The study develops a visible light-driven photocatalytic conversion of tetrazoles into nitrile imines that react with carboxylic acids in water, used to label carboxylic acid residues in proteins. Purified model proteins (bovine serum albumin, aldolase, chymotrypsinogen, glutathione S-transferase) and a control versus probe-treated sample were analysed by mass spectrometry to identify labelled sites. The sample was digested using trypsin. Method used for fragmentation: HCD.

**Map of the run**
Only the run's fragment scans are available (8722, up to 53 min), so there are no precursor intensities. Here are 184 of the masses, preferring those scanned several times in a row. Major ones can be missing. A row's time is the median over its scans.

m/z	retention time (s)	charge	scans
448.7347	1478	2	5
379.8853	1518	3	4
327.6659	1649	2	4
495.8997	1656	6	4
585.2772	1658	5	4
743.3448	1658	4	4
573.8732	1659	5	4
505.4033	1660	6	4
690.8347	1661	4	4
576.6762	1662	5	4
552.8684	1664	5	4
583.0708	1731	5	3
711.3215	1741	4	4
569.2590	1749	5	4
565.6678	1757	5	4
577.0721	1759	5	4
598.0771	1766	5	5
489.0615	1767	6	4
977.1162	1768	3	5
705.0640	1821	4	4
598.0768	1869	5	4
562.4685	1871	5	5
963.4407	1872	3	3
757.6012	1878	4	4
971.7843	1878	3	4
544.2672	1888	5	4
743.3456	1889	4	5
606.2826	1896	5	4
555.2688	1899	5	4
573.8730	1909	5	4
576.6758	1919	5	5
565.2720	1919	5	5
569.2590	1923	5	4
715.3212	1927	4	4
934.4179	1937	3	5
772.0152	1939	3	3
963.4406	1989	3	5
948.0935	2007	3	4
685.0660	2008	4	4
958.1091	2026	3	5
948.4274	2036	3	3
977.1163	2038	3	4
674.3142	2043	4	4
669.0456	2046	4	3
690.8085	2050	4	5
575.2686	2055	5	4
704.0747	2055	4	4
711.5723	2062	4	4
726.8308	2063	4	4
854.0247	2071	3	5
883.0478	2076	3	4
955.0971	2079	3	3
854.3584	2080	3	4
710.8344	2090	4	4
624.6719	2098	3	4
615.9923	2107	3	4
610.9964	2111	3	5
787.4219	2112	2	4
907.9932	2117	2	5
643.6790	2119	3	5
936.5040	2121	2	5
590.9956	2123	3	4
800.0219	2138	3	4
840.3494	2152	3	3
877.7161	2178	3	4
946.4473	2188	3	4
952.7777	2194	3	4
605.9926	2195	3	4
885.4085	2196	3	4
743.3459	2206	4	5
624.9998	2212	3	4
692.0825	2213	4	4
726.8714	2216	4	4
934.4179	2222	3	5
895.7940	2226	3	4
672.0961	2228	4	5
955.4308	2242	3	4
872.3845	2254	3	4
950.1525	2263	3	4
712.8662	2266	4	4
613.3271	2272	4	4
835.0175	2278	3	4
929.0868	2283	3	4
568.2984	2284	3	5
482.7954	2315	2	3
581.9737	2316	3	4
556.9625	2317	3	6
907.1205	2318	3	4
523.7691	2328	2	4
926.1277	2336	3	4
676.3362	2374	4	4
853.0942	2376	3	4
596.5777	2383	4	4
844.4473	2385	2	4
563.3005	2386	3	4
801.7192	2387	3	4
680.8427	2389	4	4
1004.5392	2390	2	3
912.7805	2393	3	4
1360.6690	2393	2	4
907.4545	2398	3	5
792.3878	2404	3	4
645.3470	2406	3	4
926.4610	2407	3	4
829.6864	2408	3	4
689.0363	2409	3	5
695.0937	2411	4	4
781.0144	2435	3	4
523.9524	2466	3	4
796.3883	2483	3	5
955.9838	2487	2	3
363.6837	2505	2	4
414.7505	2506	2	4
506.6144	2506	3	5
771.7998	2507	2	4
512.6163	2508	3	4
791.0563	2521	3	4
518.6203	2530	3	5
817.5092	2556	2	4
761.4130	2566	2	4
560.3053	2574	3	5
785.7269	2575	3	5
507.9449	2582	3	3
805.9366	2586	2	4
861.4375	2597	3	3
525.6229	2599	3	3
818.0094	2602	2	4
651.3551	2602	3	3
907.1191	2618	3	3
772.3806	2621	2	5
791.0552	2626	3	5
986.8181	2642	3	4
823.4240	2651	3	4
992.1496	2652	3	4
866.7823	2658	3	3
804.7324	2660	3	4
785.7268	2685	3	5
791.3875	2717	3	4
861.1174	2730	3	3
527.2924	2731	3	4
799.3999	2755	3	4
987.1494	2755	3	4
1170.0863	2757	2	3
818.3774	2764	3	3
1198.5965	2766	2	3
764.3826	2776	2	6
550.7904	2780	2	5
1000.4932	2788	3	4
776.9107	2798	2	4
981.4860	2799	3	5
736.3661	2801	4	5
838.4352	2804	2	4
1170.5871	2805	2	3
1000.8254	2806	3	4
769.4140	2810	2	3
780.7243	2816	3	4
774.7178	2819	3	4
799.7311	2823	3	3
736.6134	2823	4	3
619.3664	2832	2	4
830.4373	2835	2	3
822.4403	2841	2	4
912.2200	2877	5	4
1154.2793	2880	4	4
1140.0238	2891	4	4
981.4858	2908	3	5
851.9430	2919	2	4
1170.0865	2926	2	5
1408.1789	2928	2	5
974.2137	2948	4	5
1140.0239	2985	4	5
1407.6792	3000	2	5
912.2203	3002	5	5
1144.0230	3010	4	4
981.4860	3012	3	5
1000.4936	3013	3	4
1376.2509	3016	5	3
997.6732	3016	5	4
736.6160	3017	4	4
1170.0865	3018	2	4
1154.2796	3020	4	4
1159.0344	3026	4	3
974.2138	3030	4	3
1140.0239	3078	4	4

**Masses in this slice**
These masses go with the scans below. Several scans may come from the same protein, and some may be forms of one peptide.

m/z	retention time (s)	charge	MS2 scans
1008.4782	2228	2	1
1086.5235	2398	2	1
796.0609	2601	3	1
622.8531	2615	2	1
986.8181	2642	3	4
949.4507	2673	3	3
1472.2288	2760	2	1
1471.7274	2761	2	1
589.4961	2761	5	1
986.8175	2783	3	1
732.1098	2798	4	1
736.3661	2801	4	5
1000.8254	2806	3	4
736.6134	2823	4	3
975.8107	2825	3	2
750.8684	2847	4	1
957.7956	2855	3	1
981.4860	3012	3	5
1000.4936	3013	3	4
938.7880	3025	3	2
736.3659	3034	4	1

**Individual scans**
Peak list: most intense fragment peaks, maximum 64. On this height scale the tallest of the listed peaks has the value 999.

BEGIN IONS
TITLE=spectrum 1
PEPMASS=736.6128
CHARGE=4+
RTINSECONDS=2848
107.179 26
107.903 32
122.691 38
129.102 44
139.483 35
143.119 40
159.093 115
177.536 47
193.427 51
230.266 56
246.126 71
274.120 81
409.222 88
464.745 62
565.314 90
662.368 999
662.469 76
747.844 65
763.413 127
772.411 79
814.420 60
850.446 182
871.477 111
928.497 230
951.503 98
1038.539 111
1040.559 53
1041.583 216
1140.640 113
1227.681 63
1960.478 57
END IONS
Putative peptide: KN[Deamidated]GAWTLVGIVSWGSSTC[Carbamidomethyl]STSTPGVYAR
Match probability: 80%
Next best: something unlisted (20%)
Source protein: Chymotrypsinogen A (P00766, Bos taurus), if the peptide is right
Peak annotations: Imm-W (159.09), int. SW-CO (246.13), int. SW (274.12), y(3) (409.22), b(9)^2+ (464.75), y(5) (565.31), y(6) (662.37), y(7) (763.41), b(7) (772.41), b(16)-NH3^2+ (814.42), y(8) (850.45), b(8) (871.48), b(9) (928.50), y(9) (951.50), y(10) (1038.54), b(10) (1041.58), b(11) (1140.64), b(12) (1227.68)

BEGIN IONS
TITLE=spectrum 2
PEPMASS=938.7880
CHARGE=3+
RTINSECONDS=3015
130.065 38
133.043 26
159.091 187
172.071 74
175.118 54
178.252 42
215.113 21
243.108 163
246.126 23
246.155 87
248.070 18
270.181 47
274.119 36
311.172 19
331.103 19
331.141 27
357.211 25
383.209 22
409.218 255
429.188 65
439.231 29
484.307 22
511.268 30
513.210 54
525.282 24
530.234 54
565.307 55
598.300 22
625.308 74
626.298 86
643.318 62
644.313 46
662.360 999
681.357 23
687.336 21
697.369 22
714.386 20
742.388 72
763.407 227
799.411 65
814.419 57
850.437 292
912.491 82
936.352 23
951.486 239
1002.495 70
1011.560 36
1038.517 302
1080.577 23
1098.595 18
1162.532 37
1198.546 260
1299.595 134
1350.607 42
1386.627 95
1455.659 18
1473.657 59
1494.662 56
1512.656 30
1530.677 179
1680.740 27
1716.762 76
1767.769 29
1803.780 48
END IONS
Putative peptide: NGAWTLVGIVSWGSSTC[Carbamidomethyl]STSTPGVYAR
Match probability: 99%
Next best: -
Source protein: Chymotrypsinogen A (P00766, Bos taurus)
Peak annotations: Imm-C(cam) (133.04), Imm-W (159.09), b(2) (172.07), y(1) (175.12), a(3) (215.11), b(3) (243.11), y(2) (246.16), int. C[Carbamidomethyl]S (248.07), int. LVG (270.18), int. SW (274.12), int. SWG (331.14), int. GIVS (357.21), y(3) (409.22), b(4) (429.19), b(5)-NH3 (513.21), b(5) (530.23), y(5) (565.31), b(6)-H2O (625.31), b(6) (643.32), y(6) (662.36), a(7) (714.39), b(7) (742.39), y(7) (763.41), b(8) (799.41), y(8) (850.44), b(9) (912.49), y(9) (951.49), b(10) (1011.56), y(10) (1038.52), b(11)-H2O (1080.58), b(11) (1098.60), y(11) (1198.55), y(12) (1299.60), y(13) (1386.63), y(14)-H2O (1455.66), y(14) (1473.66), y(15)-H2O (1512.66), y(15) (1530.68), y(16) (1716.76), y(17) (1803.78)

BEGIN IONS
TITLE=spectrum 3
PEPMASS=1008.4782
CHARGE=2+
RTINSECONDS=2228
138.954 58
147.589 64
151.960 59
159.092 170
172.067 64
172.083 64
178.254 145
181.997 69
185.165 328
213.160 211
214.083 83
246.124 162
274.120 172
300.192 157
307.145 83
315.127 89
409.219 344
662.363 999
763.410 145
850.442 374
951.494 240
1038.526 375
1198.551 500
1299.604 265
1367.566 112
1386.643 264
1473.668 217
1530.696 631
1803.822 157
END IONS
Compared with scan 2, this peptide measures about 798.40 Da lighter. Shared peaks include that scan's y(8), y(9), y(10), y(11), y(12), y(13), y(14) and y(15). Shifted by that mass: scan 2's b(10) to 213.16 (b(2) here), b(11) to 300.19 (b(3) here).
Putative peptide: IVSWGSSTC[Carbamidomethyl]STSTPGVYAR
Match probability: 99%
Next best: -
Source protein: Chymotrypsinogen A (P00766, Bos taurus)
Peak annotations: Imm-W (159.09), a(2) (185.17), b(2) (213.16), int. SW-CO (246.12), int. SW (274.12), b(3) (300.19), y(3) (409.22), y(6) (662.36), y(7) (763.41), y(8) (850.44), y(9) (951.49), y(10) (1038.53), y(11) (1198.55), y(12) (1299.60), y(13) (1386.64), y(14) (1473.67), y(15) (1530.70), y(17) (1803.82)

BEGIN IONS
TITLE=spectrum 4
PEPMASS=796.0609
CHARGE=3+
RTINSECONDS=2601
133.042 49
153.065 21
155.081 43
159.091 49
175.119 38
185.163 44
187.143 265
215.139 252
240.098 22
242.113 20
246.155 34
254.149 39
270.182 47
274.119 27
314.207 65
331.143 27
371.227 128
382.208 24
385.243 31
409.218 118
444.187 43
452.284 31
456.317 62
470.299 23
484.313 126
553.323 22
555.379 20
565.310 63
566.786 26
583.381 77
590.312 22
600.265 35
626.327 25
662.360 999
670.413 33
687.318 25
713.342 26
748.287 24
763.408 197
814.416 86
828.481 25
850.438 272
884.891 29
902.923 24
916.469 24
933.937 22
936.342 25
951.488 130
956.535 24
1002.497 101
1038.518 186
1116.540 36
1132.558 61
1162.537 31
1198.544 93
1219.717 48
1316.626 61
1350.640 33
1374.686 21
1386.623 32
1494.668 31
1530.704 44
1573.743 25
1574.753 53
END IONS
Compared with scan 3, the neutral mass is about 370.22 Da heavier. The peaks in common include that scan's y(3), y(6), y(7), y(8), y(9), y(10), y(11) and y(13). Moved by the same mass: scan 3's b(2) to 583.38 (b(6) here), b(3) to 670.41 (b(7) here).
Putative peptide: TLVGIVSWGSSTC[Carbamidomethyl]STSTPGVYAR
Match probability: 99%
Next best: -
Source protein: Chymotrypsinogen A (P00766, Bos taurus)
Peak annotations: Imm-C(cam) (133.04), int. PG (155.08), Imm-W (159.09), y(1) (175.12), a(2) (187.14), b(2) (215.14), y(2) (246.16), int. PGV (254.15), int. LVG (270.18), int. SW (274.12), b(3) (314.21), b(4) (371.23), y(7)^2+ (382.21), y(3) (409.22), a(5) (456.32), b(5) (484.31), y(5) (565.31), b(6) (583.38), y(6) (662.36), b(7) (670.41), y(7) (763.41), y(8) (850.44), y(9) (951.49), y(10) (1038.52), y(11) (1198.54), y(13) (1386.62)

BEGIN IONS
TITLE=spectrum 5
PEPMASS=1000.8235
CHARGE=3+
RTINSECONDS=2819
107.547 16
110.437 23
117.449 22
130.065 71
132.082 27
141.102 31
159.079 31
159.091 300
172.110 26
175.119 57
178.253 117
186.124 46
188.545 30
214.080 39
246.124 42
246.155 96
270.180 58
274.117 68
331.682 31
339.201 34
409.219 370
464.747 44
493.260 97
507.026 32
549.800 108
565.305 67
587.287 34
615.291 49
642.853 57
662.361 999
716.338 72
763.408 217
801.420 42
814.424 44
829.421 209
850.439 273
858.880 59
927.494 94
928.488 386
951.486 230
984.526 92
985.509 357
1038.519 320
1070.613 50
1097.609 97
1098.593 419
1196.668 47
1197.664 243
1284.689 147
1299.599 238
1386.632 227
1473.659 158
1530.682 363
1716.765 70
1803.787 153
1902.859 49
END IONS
Against scan 2, the neutral mass is about 186.11 Da heavier. Recurring here: scan 2's y(9), y(10), y(12), y(13), y(14), y(15), y(16) and y(17). Shifted by that mass: that scan's b(4) to 615.29 (b(5) here), b(5) to 716.34 (b(6) here), b(6) to 829.42 (b(7) here), b(7) to 928.49 (b(8) here), b(8) to 985.51 (b(9) here).
Putative peptide: K[Carboxymethyl]NGAWTLVGIVSWGSSTC[Carbamidomethyl]STSTPGVYAR
Match probability: 65%
Next best: something unlisted (35%)
Source protein: Chymotrypsinogen A (P00766, Bos taurus), if the peptide is right
Peak annotations: Imm-W (159.09), y(1) (175.12), int. SW-CO (246.12), y(2) (246.16), int. LVG (270.18), int. SW (274.12), y(6)^2+ (331.68), y(3) (409.22), b(8)^2+ (464.75), b(9)^2+ (493.26), b(10)^2+ (549.80), y(5) (565.31), b(5) (615.29), b(12)^2+ (642.85), y(6) (662.36), b(6) (716.34), y(7) (763.41), a(7) (801.42), b(7) (829.42), y(8) (850.44), y(16)^2+ (858.88), b(8) (928.49), y(9) (951.49), b(9) (985.51), y(10) (1038.52), b(10) (1098.59), b(11) (1197.66), b(12) (1284.69), y(12) (1299.60), y(13) (1386.63), y(14) (1473.66), y(15) (1530.68), y(16) (1716.77), y(17) (1803.79), y(18) (1902.86)

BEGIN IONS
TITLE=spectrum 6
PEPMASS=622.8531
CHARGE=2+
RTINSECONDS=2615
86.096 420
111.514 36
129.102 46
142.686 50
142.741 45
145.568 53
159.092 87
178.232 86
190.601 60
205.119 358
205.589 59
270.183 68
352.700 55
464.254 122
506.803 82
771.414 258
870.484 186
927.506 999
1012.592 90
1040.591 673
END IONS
Putative peptide: KNGAWTLVGIVS
Match probability: 85%
Next best: something unlisted (15%)
Source protein: Chymotrypsinogen A (P00766, Bos taurus)
Peak annotations: Imm-L/I (86.10), Imm-W (159.09), y(2) (205.12), int. LVG (270.18), b(9)^2+ (464.25), b(7) (771.41), b(8) (870.48), b(9) (927.51), a(10) (1012.59), b(10) (1040.59)

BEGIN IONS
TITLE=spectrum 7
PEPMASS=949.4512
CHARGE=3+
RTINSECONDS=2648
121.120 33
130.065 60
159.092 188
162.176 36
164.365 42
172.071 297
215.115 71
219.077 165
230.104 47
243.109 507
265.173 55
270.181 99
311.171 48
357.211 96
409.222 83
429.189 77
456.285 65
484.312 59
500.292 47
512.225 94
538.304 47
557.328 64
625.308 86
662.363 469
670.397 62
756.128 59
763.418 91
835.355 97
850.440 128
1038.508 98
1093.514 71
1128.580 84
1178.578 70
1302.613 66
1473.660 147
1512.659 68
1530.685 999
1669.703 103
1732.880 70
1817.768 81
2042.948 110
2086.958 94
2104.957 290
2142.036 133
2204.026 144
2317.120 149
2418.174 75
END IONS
Against scan 2, this peptide measures about 31.99 Da heavier. Recurring here: scan 2's b(4), y(3), y(6), y(7), y(8), y(10), y(14) and y(15).
Putative peptide: NGAWTLVGIVSW[Dioxidation]GSSTC[Carbamidomethyl]STSTPGVYAR
Match probability: 85%
Next best: something unlisted (15%)
Source protein: Chymotrypsinogen A (P00766, Bos taurus)
Peak annotations: Imm-W (159.09), b(2) (172.07), a(3) (215.12), b(3) (243.11), int. LVG (270.18), int. GIVS (357.21), y(3) (409.22), b(4) (429.19), b(5)-H2O (512.23), b(6)-H2O (625.31), y(6) (662.36), y(7) (763.42), y(8) (850.44), y(10) (1038.51), y(21)-H2O^2+ (1093.51), y(24)^2+ (1302.61), y(14) (1473.66), y(15)-H2O (1512.66), y(15) (1530.69), y(17)-H2O (1817.77), y(20)-H2O (2086.96), y(20) (2104.96), y(21) (2204.03), y(22) (2317.12), y(23) (2418.17)

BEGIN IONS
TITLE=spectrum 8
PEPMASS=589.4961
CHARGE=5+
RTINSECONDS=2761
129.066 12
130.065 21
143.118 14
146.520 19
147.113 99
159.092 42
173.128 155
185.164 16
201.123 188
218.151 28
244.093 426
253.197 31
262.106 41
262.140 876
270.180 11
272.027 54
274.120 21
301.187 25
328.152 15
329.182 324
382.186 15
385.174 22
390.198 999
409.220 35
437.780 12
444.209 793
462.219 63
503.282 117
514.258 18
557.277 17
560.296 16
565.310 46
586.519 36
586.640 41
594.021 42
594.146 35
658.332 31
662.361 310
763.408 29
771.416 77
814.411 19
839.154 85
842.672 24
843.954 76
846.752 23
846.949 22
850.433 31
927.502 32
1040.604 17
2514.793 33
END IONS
Putative peptide: KNGAWTLVGIVSWGSSTC[Carbamidomethyl]STSTPGVYAR isolated at M+1
Match probability: 90%
Next best: -
Source protein: Chymotrypsinogen A (P00766, Bos taurus)
Peak annotations: Imm-W (159.09), y(3) (409.22), b(5) (557.28), y(5) (565.31), b(6) (658.33), y(6) (662.36), y(7) (763.41), b(7) (771.42), y(8) (850.43), b(9) (927.50)

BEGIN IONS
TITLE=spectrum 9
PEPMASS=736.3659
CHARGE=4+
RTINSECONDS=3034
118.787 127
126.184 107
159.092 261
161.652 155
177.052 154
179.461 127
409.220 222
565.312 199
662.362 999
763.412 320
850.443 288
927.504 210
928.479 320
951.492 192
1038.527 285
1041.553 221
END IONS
Relative to scan 2, this peptide measures about 128.09 Da heavier. The peaks in common include scan 2's y(3), y(5), y(6), y(7), y(8), y(9) and y(10). Shifted by that mass: scan 2's b(8) to 927.50 (b(9) here).
Putative peptide: KNGAWTLVGIVSWGSSTC[Carbamidomethyl]STSTPGVYAR
Match probability: 90%
Next best: -
Source protein: Chymotrypsinogen A (P00766, Bos taurus)
Peak annotations: Imm-W (159.09), y(3) (409.22), y(5) (565.31), y(6) (662.36), y(7) (763.41), y(8) (850.44), b(9) (927.50), y(9) (951.49), y(10) (1038.53)

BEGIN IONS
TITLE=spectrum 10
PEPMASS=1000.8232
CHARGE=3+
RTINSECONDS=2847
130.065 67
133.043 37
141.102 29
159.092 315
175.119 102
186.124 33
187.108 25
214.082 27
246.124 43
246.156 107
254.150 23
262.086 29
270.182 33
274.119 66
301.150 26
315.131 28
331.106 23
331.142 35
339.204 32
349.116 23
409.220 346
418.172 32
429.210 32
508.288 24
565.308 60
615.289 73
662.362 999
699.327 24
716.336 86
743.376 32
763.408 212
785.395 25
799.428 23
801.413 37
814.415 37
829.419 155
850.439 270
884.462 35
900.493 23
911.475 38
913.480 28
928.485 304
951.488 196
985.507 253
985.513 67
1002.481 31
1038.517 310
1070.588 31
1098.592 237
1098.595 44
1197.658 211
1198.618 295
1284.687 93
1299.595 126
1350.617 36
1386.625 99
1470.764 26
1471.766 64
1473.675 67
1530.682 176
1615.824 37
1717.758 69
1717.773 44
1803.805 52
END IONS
Relative to scan 9, the neutral mass is about 58.01 Da heavier. The peaks in common include that scan's y(3), y(5), y(6), y(7), y(8), y(9) and y(10). Shifted by that mass: that scan's b(9) to 985.51.
Putative peptide: K[Carboxymethyl]NGAWTLVGIVSWGSSTC[Carbamidomethyl]STSTPGVYAR
Match probability: 75%
Next best: something unlisted (25%)
Source protein: Chymotrypsinogen A (P00766, Bos taurus), if the peptide is right
Peak annotations: Imm-C(cam) (133.04), Imm-W (159.09), y(1) (175.12), int. VS (187.11), int. SW-CO (246.12), y(2) (246.16), int. PGV (254.15), int. TC[Carbamidomethyl] (262.09), int. LVG (270.18), int. SW (274.12), b(2) (301.15), int. STC[Carbamidomethyl]-H2O (331.11), int. SWG (331.14), int. STC[Carbamidomethyl] (349.12), y(3) (409.22), int. SWGS (418.17), b(4) (429.21), y(4) (508.29), y(5) (565.31), b(5) (615.29), y(6) (662.36), b(6) (716.34), y(7) (763.41), b(7) (829.42), y(8) (850.44), a(8) (900.49), b(8) (928.49), y(9) (951.49), b(9) (985.51), y(10) (1038.52), b(10) (1098.60), b(11) (1197.66), b(12) (1284.69), y(12) (1299.60), y(13) (1386.63), b(13) (1470.76), y(14) (1473.68), y(15) (1530.68), y(17) (1803.81)

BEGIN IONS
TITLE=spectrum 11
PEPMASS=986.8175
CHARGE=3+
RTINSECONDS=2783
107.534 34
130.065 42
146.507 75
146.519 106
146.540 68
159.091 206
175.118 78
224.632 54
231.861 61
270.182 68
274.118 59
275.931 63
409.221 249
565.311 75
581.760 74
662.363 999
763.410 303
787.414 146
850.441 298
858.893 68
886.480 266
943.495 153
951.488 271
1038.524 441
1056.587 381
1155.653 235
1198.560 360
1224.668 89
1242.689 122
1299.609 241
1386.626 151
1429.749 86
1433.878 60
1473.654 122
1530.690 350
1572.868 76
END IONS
Against scan 9, this peptide measures about 16.00 Da heavier. Shared peaks include that scan's y(3), y(5), y(6), y(7), y(8), y(9) and y(10). Shifted by that mass: that scan's b(9) to 943.50.
Putative peptide: KNGAW[Oxidation]TLVGIVSWGSSTC[Carbamidomethyl]STSTPGVYAR
Match probability: 65%
Next best: something unlisted (35%)
Source protein: Chymotrypsinogen A (P00766, Bos taurus), if the peptide is right
Peak annotations: Imm-W (159.09), y(1) (175.12), int. LVG (270.18), int. AW[Oxidation] (274.12), y(3) (409.22), y(5) (565.31), y(6) (662.36), y(7) (763.41), b(7) (787.41), y(8) (850.44), y(16)^2+ (858.89), b(8) (886.48), b(9) (943.50), y(9) (951.49), y(10) (1038.52), b(10) (1056.59), b(11) (1155.65), y(11) (1198.56), b(12)-H2O (1224.67), b(12) (1242.69), y(12) (1299.61), y(13) (1386.63), y(14) (1473.65), y(15) (1530.69)

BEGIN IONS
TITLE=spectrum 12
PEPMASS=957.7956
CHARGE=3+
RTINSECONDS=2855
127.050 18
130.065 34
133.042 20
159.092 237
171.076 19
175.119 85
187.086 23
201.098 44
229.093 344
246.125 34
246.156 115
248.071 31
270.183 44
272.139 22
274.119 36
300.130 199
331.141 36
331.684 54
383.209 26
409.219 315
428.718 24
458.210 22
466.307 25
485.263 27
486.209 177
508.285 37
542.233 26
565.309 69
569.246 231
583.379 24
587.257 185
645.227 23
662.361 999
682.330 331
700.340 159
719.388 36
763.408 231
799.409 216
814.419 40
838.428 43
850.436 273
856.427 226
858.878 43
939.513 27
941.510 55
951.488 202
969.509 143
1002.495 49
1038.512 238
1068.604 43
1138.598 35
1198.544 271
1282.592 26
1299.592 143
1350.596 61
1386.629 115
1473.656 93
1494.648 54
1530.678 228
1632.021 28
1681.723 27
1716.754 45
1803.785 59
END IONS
Against scan 2, this peptide measures about 57.02 Da heavier. Recurring here: that scan's y(10), y(11), y(12), y(13), y(14), y(15), y(16) and y(17). Shifted by that mass: that scan's b(2) to 229.09, b(3) to 300.13, b(4) to 486.21, b(5) to 587.26, b(6) to 700.34.
Putative peptide: [Carbamidomethyl]-NGAWTLVGIVSWGSSTC[Carbamidomethyl]STSTPGVYAR
Match probability: 75%
Next best: something unlisted (25%)
Source protein: Chymotrypsinogen A (P00766, Bos taurus), if the peptide is right
Peak annotations: Imm-C(cam) (133.04), Imm-W (159.09), y(1) (175.12), a(2) (201.10), b(2) (229.09), int. SW-CO (246.13), y(2) (246.16), int. C[Carbamidomethyl]S (248.07), int. LVG (270.18), a(3) (272.14), int. SW (274.12), b(3) (300.13), int. SWG (331.14), y(6)^2+ (331.68), y(3) (409.22), a(4) (458.21), b(4) (486.21), y(4) (508.29), y(5) (565.31), b(5)-H2O (569.25), b(5) (587.26), y(6) (662.36), b(6)-H2O (682.33), b(6) (700.34), y(7) (763.41), b(7) (799.41), b(8)-H2O (838.43), y(8) (850.44), b(8) (856.43), y(16)^2+ (858.88), y(9) (951.49), b(9) (969.51), y(10) (1038.51), b(11)-NH3 (1138.60), y(11) (1198.54), y(12) (1299.59), y(13) (1386.63), y(14) (1473.66), y(15) (1530.68), y(16) (1716.75), y(17) (1803.79)

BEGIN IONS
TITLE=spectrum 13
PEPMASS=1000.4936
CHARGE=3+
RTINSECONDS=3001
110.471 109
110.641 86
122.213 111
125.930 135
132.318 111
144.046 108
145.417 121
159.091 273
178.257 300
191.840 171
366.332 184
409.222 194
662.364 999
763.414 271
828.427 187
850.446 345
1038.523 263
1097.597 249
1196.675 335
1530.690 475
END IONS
Putative peptide: [Carbamidomethyl]-KNGAWTLVGIVSWGSSTC[Carbamidomethyl]STSTPGVYAR
Match probability: 20%
Next best: K[Carbamidomethyl]NGAWTLVGIVSWGSSTC[Carbamidomethyl]STSTPGVYAR (15%); something unlisted (65%)
Source protein: Chymotrypsinogen A (P00766, Bos taurus), if the peptide is right
Peak annotations (top candidate): Imm-W (159.09), y(3) (409.22), y(6) (662.36), y(7) (763.41), b(7) (828.43), y(8) (850.45), y(10) (1038.52), b(11) (1196.68), y(15) (1530.69)

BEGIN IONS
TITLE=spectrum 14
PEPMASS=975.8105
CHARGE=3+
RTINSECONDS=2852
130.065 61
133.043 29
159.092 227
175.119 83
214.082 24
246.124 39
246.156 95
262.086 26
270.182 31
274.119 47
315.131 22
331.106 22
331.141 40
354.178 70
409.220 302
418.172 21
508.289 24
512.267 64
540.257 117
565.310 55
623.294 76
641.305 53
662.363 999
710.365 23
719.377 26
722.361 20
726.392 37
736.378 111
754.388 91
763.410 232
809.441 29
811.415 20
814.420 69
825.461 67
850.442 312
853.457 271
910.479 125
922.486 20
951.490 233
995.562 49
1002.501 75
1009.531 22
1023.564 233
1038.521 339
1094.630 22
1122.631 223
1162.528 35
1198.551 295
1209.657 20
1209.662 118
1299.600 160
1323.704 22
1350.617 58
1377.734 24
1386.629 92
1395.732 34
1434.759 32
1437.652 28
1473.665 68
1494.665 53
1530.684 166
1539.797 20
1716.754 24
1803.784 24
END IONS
Against scan 9, the neutral mass is about 17.02 Da lighter. Shared peaks include that scan's y(3), y(5), y(6), y(7), y(8), y(9) and y(10). Moved by the same mass: that scan's b(9) to 910.48.
Putative peptide: KN[Ammonia-loss]GAWTLVGIVSWGSSTC[Carbamidomethyl]STSTPGVYAR
Match probability: 70%
Next best: something unlisted (30%)
Source protein: Chymotrypsinogen A (P00766, Bos taurus), if the peptide is right
Peak annotations: Imm-C(cam) (133.04), Imm-W (159.09), y(1) (175.12), int. SW-CO (246.12), y(2) (246.16), int. TC[Carbamidomethyl] (262.09), int. LVG (270.18), int. SW (274.12), int. SWG (331.14), b(4) (354.18), y(3) (409.22), int. SWGS (418.17), y(4) (508.29), b(5) (540.26), y(5) (565.31), b(6)-H2O (623.29), b(6) (641.31), y(6) (662.36), a(7) (726.39), b(7)-H2O (736.38), b(7) (754.39), y(7) (763.41), a(8) (825.46), y(8) (850.44), b(8) (853.46), b(9) (910.48), y(9) (951.49), a(10) (995.56), b(10) (1023.56), y(10) (1038.52), a(11) (1094.63), b(11) (1122.63), y(11) (1198.55), b(12) (1209.66), y(12) (1299.60), b(13)-H2O (1377.73), y(13) (1386.63), b(13) (1395.73), b(14)-H2O (1434.76), y(14) (1473.67), y(15) (1530.68), b(15) (1539.80), y(16) (1716.75), y(17) (1803.78)

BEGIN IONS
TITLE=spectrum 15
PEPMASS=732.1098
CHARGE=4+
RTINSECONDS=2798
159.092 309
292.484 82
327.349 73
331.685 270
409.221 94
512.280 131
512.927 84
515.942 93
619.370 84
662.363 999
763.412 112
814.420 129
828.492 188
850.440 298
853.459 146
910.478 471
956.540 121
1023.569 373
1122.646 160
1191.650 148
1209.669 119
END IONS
Putative peptide: KN[Ammonia-loss]GAWTLVGIVSWGSSTC[Carbamidomethyl]STSTPGVYAR
Match probability: 35%
Next best: something unlisted (65%)
Source protein: Chymotrypsinogen A (P00766, Bos taurus), if the peptide is right
Peak annotations: Imm-W (159.09), y(6)^2+ (331.69), y(3) (409.22), b(10)^2+ (512.28), y(6) (662.36), y(7) (763.41), y(8) (850.44), b(8) (853.46), b(9) (910.48), b(10) (1023.57), b(11) (1122.65), b(12)-H2O (1191.65), b(12) (1209.67)

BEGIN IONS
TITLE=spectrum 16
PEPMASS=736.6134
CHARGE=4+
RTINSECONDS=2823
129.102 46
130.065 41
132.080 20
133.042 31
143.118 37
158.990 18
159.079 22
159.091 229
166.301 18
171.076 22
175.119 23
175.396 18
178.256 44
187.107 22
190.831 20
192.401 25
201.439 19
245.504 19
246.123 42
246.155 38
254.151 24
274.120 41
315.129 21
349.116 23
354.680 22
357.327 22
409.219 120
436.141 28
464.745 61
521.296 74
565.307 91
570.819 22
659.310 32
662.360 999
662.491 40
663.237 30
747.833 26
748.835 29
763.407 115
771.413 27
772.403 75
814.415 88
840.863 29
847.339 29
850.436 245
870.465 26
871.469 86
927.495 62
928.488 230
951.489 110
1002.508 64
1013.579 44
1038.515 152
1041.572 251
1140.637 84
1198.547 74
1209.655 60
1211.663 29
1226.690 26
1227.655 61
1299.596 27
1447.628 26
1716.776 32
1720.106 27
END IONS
Compared with scan 9, the neutral mass is about 0.99 Da heavier. Recurring here: scan 9's y(3), y(5), y(6), y(7), y(8), y(9) and y(10). Shifted by that mass: scan 9's b(9) to 928.49.
Putative peptide: KN[Deamidated]GAWTLVGIVSWGSSTC[Carbamidomethyl]STSTPGVYAR
Match probability: 90%
Next best: -
Source protein: Chymotrypsinogen A (P00766, Bos taurus)
Peak annotations: Imm-C(cam) (133.04), Imm-W (159.09), y(1) (175.12), int. VS (187.11), int. SW-CO (246.12), y(2) (246.16), int. PGV (254.15), int. SW (274.12), int. STC[Carbamidomethyl] (349.12), y(3) (409.22), b(9)^2+ (464.75), b(10)^2+ (521.30), y(5) (565.31), b(11)^2+ (570.82), b(6) (659.31), y(6) (662.36), y(7) (763.41), b(7) (772.40), b(16)-NH3^2+ (814.42), y(8) (850.44), b(8) (871.47), b(9) (928.49), y(9) (951.49), a(10) (1013.58), y(10) (1038.52), b(10) (1041.57), b(11) (1140.64), y(11) (1198.55), b(12)-H2O (1209.66), b(12) (1227.66), y(12) (1299.60), y(16) (1716.78)

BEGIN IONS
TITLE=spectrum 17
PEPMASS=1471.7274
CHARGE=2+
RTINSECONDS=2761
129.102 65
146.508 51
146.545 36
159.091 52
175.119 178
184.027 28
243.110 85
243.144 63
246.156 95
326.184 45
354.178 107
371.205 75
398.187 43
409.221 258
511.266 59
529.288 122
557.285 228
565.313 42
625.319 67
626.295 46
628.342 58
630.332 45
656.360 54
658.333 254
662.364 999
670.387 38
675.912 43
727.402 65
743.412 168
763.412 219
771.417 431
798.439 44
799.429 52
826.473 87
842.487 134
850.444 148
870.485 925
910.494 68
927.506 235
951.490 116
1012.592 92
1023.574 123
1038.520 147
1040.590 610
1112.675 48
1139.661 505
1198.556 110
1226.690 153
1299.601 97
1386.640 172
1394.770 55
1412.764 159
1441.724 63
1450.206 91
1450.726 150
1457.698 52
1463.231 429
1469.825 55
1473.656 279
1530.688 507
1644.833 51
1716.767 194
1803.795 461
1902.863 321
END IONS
Same neutral mass as scan 9, in a different charge state, but 5 min earlier. Shared peaks include that scan's b(9), y(3), y(5), y(6), y(7), y(8), y(9) and y(10).
Putative peptide: KNGAWTLVGIVSWGSSTC[Carbamidomethyl]STSTPGVYAR
Match probability: 99%
Next best: -
Source protein: Chymotrypsinogen A (P00766, Bos taurus)
Peak annotations: Imm-W (159.09), y(1) (175.12), int. NGA (243.11), b(2) (243.14), y(2) (246.16), b(4)-NH3 (354.18), b(4) (371.21), y(3) (409.22), a(5) (529.29), b(5) (557.29), y(5) (565.31), b(6) (658.33), y(6) (662.36), y(7) (763.41), b(7) (771.42), a(8) (842.49), y(8) (850.44), b(8) (870.49), b(9) (927.51), y(9) (951.49), a(10) (1012.59), b(10)-NH3 (1023.57), y(10) (1038.52), b(10) (1040.59), b(11) (1139.66), y(11) (1198.56), b(12) (1226.69), y(12) (1299.60), y(13) (1386.64), b(13)-H2O (1394.77), b(13) (1412.76), parent-NH3^2+ (1463.23), y(14) (1473.66), y(15) (1530.69), y(16) (1716.77), y(17) (1803.80), y(18) (1902.86)

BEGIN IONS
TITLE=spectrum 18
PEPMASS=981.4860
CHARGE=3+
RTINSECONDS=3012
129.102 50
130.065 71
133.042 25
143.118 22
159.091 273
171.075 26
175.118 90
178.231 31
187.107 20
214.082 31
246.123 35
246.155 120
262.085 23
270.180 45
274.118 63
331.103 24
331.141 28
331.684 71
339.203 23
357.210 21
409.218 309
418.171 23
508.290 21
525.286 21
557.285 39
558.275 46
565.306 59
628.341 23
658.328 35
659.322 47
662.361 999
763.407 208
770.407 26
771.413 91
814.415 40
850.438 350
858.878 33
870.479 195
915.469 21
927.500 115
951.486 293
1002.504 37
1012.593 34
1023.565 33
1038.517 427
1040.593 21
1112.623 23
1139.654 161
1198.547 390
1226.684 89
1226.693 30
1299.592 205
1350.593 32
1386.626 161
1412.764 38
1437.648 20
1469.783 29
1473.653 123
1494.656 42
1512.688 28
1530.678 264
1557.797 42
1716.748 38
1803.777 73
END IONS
The same neutral mass as scan 9, at another charge and at about the same time. The peaks in common include scan 9's b(9), y(3), y(5), y(6), y(7), y(8), y(9) and y(10).
Putative peptide: KNGAWTLVGIVSWGSSTC[Carbamidomethyl]STSTPGVYAR
Match probability: 99%
Next best: -
Source protein: Chymotrypsinogen A (P00766, Bos taurus)
Peak annotations: Imm-C(cam) (133.04), Imm-W (159.09), y(1) (175.12), int. VS (187.11), int. SW-CO (246.12), y(2) (246.16), int. TC[Carbamidomethyl] (262.09), int. LVG (270.18), int. SW (274.12), int. SWG (331.14), y(6)^2+ (331.68), int. GIVS (357.21), y(3) (409.22), int. SWGS (418.17), y(4) (508.29), b(5) (557.29), y(5) (565.31), b(6) (658.33), y(6) (662.36), y(7) (763.41), b(7) (771.41), y(8) (850.44), y(16)^2+ (858.88), b(8) (870.48), b(9) (927.50), y(9) (951.49), a(10) (1012.59), b(10)-NH3 (1023.57), y(10) (1038.52), b(10) (1040.59), b(11) (1139.65), y(11) (1198.55), b(12) (1226.69), y(12) (1299.59), y(13) (1386.63), b(13) (1412.76), b(14) (1469.78), y(14) (1473.65), y(15) (1530.68), y(16) (1716.75), y(17) (1803.78)

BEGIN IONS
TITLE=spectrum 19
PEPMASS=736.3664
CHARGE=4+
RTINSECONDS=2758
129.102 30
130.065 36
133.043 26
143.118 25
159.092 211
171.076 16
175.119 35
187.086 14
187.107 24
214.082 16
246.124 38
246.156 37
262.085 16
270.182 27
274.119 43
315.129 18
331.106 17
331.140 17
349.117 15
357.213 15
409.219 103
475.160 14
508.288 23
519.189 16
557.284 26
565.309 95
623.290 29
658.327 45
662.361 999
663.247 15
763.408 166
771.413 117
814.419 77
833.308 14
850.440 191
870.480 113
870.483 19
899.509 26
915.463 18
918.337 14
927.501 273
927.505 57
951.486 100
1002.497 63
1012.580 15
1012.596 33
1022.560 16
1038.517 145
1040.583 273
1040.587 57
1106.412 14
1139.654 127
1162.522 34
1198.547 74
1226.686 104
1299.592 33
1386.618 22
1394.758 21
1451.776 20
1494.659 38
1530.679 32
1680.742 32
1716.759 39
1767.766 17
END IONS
The same neutral mass as scan 18, in a different charge state, but 4 min earlier. Recurring here: that scan's y(8), y(9), y(10), y(11), y(12), y(13), y(15) and y(16).
Putative peptide: KNGAWTLVGIVSWGSSTC[Carbamidomethyl]STSTPGVYAR
Match probability: 99%
Next best: -
Source protein: Chymotrypsinogen A (P00766, Bos taurus)
Peak annotations: Imm-C(cam) (133.04), Imm-W (159.09), y(1) (175.12), int. VS (187.11), int. SW-CO (246.12), y(2) (246.16), int. TC[Carbamidomethyl] (262.09), int. LVG (270.18), int. SW (274.12), int. STC[Carbamidomethyl]-H2O (331.11), int. SWG (331.14), int. STC[Carbamidomethyl] (349.12), int. GIVS (357.21), y(3) (409.22), y(4) (508.29), b(5) (557.28), y(5) (565.31), b(6) (658.33), y(6) (662.36), y(7) (763.41), b(7) (771.41), y(8) (850.44), b(8) (870.48), a(9) (899.51), b(9) (927.51), y(9) (951.49), a(10) (1012.60), y(10) (1038.52), b(10) (1040.59), b(11) (1139.65), y(11) (1198.55), b(12) (1226.69), y(12) (1299.59), y(13) (1386.62), b(13)-H2O (1394.76), b(14)-H2O (1451.78), y(15) (1530.68), y(16) (1716.76)

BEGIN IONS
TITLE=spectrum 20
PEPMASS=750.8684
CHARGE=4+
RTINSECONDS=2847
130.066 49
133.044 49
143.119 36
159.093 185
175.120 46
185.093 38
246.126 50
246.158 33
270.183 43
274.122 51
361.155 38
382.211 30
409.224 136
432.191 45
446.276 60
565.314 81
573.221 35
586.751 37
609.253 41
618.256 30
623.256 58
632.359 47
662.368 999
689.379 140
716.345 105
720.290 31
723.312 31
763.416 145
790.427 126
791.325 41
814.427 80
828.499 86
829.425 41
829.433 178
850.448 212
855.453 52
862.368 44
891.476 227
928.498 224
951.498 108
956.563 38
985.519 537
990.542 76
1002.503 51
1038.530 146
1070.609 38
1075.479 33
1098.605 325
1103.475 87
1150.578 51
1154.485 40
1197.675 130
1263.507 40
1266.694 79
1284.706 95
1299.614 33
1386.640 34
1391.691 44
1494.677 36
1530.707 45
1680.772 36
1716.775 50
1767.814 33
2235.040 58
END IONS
Relative to scan 17, the neutral mass is about 58.00 Da heavier. Shared peaks include that scan's y(7), y(8), y(9), y(10), y(12), y(13), y(15) and y(16). Moved by the same mass: that scan's b(6) to 716.35, b(7) to 829.43, b(8) to 928.50, b(9) to 985.52, b(10) to 1098.61.
Putative peptide: K[Carboxymethyl]NGAWTLVGIVSWGSSTC[Carbamidomethyl]STSTPGVYAR
Match probability: 70%
Next best: something unlisted (30%)
Source protein: Chymotrypsinogen A (P00766, Bos taurus), if the peptide is right
Peak annotations: Imm-C(cam) (133.04), Imm-W (159.09), y(1) (175.12), int. SW-CO (246.13), y(2) (246.16), int. LVG (270.18), int. SW (274.12), y(7)^2+ (382.21), y(3) (409.22), y(5) (565.31), y(6) (662.37), b(6) (716.35), y(7) (763.42), b(7) (829.43), y(8) (850.45), b(8) (928.50), y(9) (951.50), b(9) (985.52), y(10) (1038.53), a(10) (1070.61), b(10) (1098.61), b(11) (1197.68), b(12)-H2O (1266.69), b(12) (1284.71), y(12) (1299.61), y(13) (1386.64), y(15) (1530.71), y(16) (1716.78)

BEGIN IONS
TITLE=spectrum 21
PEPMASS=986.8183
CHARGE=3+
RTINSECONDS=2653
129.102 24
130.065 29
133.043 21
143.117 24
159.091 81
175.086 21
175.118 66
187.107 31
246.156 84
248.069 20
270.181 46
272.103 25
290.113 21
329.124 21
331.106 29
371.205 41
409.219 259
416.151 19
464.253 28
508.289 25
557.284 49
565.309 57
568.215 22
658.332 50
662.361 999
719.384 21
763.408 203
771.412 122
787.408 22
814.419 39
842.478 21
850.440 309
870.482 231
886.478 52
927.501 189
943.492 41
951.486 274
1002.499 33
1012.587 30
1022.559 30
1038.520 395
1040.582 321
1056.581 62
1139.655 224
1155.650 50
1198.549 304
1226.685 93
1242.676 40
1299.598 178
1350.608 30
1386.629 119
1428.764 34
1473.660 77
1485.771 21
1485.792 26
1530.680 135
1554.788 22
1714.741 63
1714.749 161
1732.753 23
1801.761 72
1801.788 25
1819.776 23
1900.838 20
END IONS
Against scan 17, this peptide measures about 15.99 Da heavier. Shared peaks include scan 17's y(8), y(9), y(10), y(11), y(12), y(13), y(14) and y(15). Shifted by that mass: that scan's b(13) to 1428.76, y(16) to 1732.75, y(17) to 1819.78.
Putative peptide: KNGAWTLVGIVSW[Oxidation]GSSTC[Carbamidomethyl]STSTPGVYAR
Match probability: 90%
Next best: -
Source protein: Chymotrypsinogen A (P00766, Bos taurus)
Peak annotations: Imm-C(cam) (133.04), Imm-W (159.09), y(1) (175.12), int. VS (187.11), y(2) (246.16), int. C[Carbamidomethyl]S (248.07), int. LVG (270.18), int. SW[Oxidation]-H2O (272.10), int. SW[Oxidation] (290.11), b(4) (371.21), y(3) (409.22), b(9)^2+ (464.25), y(4) (508.29), b(5) (557.28), y(5) (565.31), b(6) (658.33), y(6) (662.36), y(7) (763.41), b(7) (771.41), y(8) (850.44), b(8) (870.48), b(9) (927.50), y(9) (951.49), a(10) (1012.59), y(10) (1038.52), b(10) (1040.58), b(11) (1139.66), y(11) (1198.55), b(12) (1226.69), y(12) (1299.60), y(13) (1386.63), b(13) (1428.76), y(14) (1473.66), b(14) (1485.79), y(15) (1530.68), y(16)-H2O (1714.75), y(16) (1732.75), y(17)-H2O (1801.79), y(17) (1819.78), y(18)-H2O (1900.84)

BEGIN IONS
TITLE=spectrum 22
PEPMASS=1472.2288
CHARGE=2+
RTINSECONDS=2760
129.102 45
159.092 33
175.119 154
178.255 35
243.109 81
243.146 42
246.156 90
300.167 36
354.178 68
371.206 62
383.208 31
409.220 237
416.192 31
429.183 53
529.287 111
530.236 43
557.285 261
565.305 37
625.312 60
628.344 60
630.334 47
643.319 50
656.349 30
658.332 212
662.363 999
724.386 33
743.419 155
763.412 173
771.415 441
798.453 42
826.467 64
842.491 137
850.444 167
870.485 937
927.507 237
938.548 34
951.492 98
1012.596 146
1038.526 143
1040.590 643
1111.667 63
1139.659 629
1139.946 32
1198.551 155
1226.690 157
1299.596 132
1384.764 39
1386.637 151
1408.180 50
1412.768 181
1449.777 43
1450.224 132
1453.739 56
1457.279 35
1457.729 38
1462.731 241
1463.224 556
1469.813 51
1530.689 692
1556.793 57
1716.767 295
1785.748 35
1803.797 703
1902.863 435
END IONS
Putative peptide: KNGAWTLVGIVSWGSSTC[Carbamidomethyl]STSTPGVYAR isolated at M+1
Match probability: 99%
Next best: -
Source protein: Chymotrypsinogen A (P00766, Bos taurus)
Peak annotations: Imm-W (159.09), y(1) (175.12), int. NGA (243.11), b(2) (243.15), y(2) (246.16), b(3) (300.17), b(4)-NH3 (354.18), b(4) (371.21), y(3) (409.22), int. GAWT (416.19), a(5) (529.29), b(5) (557.29), y(5) (565.31), a(6) (630.33), b(6) (658.33), y(6) (662.36), a(7) (743.42), y(7) (763.41), b(7) (771.42), a(8) (842.49), y(8) (850.44), b(8) (870.49), b(9) (927.51), y(9) (951.49), a(10) (1012.60), y(10) (1038.53), b(10) (1040.59), a(11) (1111.67), b(11) (1139.66), y(11) (1198.55), b(12) (1226.69), y(12) (1299.60), y(13) (1386.64), b(13) (1412.77), parent-H2O^2+ (1462.73), parent-NH3^2+ (1463.22), y(15) (1530.69), y(16) (1716.77), y(17) (1803.80), y(18) (1902.86)

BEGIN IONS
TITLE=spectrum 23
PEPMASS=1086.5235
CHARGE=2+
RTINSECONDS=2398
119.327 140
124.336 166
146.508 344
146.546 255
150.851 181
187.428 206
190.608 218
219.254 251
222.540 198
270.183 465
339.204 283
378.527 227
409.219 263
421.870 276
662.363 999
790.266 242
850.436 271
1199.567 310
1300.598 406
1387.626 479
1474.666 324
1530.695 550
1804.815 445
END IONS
Compared with scan 3, the neutral mass is about 156.09 Da heavier. The peaks in common include that scan's y(3), y(6), y(8) and y(15).
Putative peptide: VGIVSWGSSTC[Carbamidomethyl]STSTPGVYAR
Match probability: 90%
Next best: -
Source protein: Chymotrypsinogen A (P00766, Bos taurus)
Peak annotations: b(3) (270.18), y(3) (409.22), y(6) (662.36), y(8) (850.44), y(15) (1530.70)

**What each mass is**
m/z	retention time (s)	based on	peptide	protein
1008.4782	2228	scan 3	IVSWGSSTC[Carbamidomethyl]STSTPGVYAR	Chymotrypsinogen A (P00766)
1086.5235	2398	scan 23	VGIVSWGSSTC[Carbamidomethyl]STSTPGVYAR	Chymotrypsinogen A (P00766)
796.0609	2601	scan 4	TLVGIVSWGSSTC[Carbamidomethyl]STSTPGVYAR	Chymotrypsinogen A (P00766)
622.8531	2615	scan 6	KNGAWTLVGIVS	Chymotrypsinogen A (P00766)
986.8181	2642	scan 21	KNGAWTLVGIVSW[Oxidation]GSSTC[Carbamidomethyl]STSTPGVYAR	Chymotrypsinogen A (P00766)
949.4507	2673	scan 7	NGAWTLVGIVSW[Dioxidation]GSSTC[Carbamidomethyl]STSTPGVYAR	Chymotrypsinogen A (P00766)
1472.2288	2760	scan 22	KNGAWTLVGIVSWGSSTC[Carbamidomethyl]STSTPGVYAR isolated at M+1	Chymotrypsinogen A (P00766)
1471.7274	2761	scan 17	KNGAWTLVGIVSWGSSTC[Carbamidomethyl]STSTPGVYAR	Chymotrypsinogen A (P00766)
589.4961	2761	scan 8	KNGAWTLVGIVSWGSSTC[Carbamidomethyl]STSTPGVYAR isolated at M+1	Chymotrypsinogen A (P00766)
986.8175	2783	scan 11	KNGAW[Oxidation]TLVGIVSWGSSTC[Carbamidomethyl]STSTPGVYAR (uncertain)	Chymotrypsinogen A (P00766), if the peptide is right
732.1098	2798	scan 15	KN[Ammonia-loss]GAWTLVGIVSWGSSTC[Carbamidomethyl]STSTPGVYAR (only a guess)	Chymotrypsinogen A (P00766), if the peptide is right
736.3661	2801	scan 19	KNGAWTLVGIVSWGSSTC[Carbamidomethyl]STSTPGVYAR	Chymotrypsinogen A (P00766)
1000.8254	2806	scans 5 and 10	K[Carboxymethyl]NGAWTLVGIVSWGSSTC[Carbamidomethyl]STSTPGVYAR (uncertain)	Chymotrypsinogen A (P00766), if the peptide is right
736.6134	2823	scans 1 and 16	KN[Deamidated]GAWTLVGIVSWGSSTC[Carbamidomethyl]STSTPGVYAR	Chymotrypsinogen A (P00766)
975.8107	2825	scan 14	KN[Ammonia-loss]GAWTLVGIVSWGSSTC[Carbamidomethyl]STSTPGVYAR (uncertain)	Chymotrypsinogen A (P00766), if the peptide is right
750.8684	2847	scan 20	K[Carboxymethyl]NGAWTLVGIVSWGSSTC[Carbamidomethyl]STSTPGVYAR (uncertain)	Chymotrypsinogen A (P00766), if the peptide is right
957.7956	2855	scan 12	[Carbamidomethyl]-NGAWTLVGIVSWGSSTC[Carbamidomethyl]STSTPGVYAR (uncertain)	Chymotrypsinogen A (P00766), if the peptide is right
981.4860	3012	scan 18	KNGAWTLVGIVSWGSSTC[Carbamidomethyl]STSTPGVYAR	Chymotrypsinogen A (P00766)
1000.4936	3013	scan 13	[Carbamidomethyl]-KNGAWTLVGIVSWGSSTC[Carbamidomethyl]STSTPGVYAR (only a guess)	Chymotrypsinogen A (P00766), if the peptide is right
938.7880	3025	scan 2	NGAWTLVGIVSWGSSTC[Carbamidomethyl]STSTPGVYAR	Chymotrypsinogen A (P00766)
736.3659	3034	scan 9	KNGAWTLVGIVSWGSSTC[Carbamidomethyl]STSTPGVYAR	Chymotrypsinogen A (P00766)

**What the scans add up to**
- Scans 2, 3, 4, 6, 7, 8, 9, 16, 17, 18, 19, 21, 22 and 23: 6 peptides of Chymotrypsinogen A (P00766, Bos taurus). These scans cover residues 203-230 of its 245 residues. Scans 1, 5, 10, 11, 12, 13, 14, 15 and 20 may belong here too.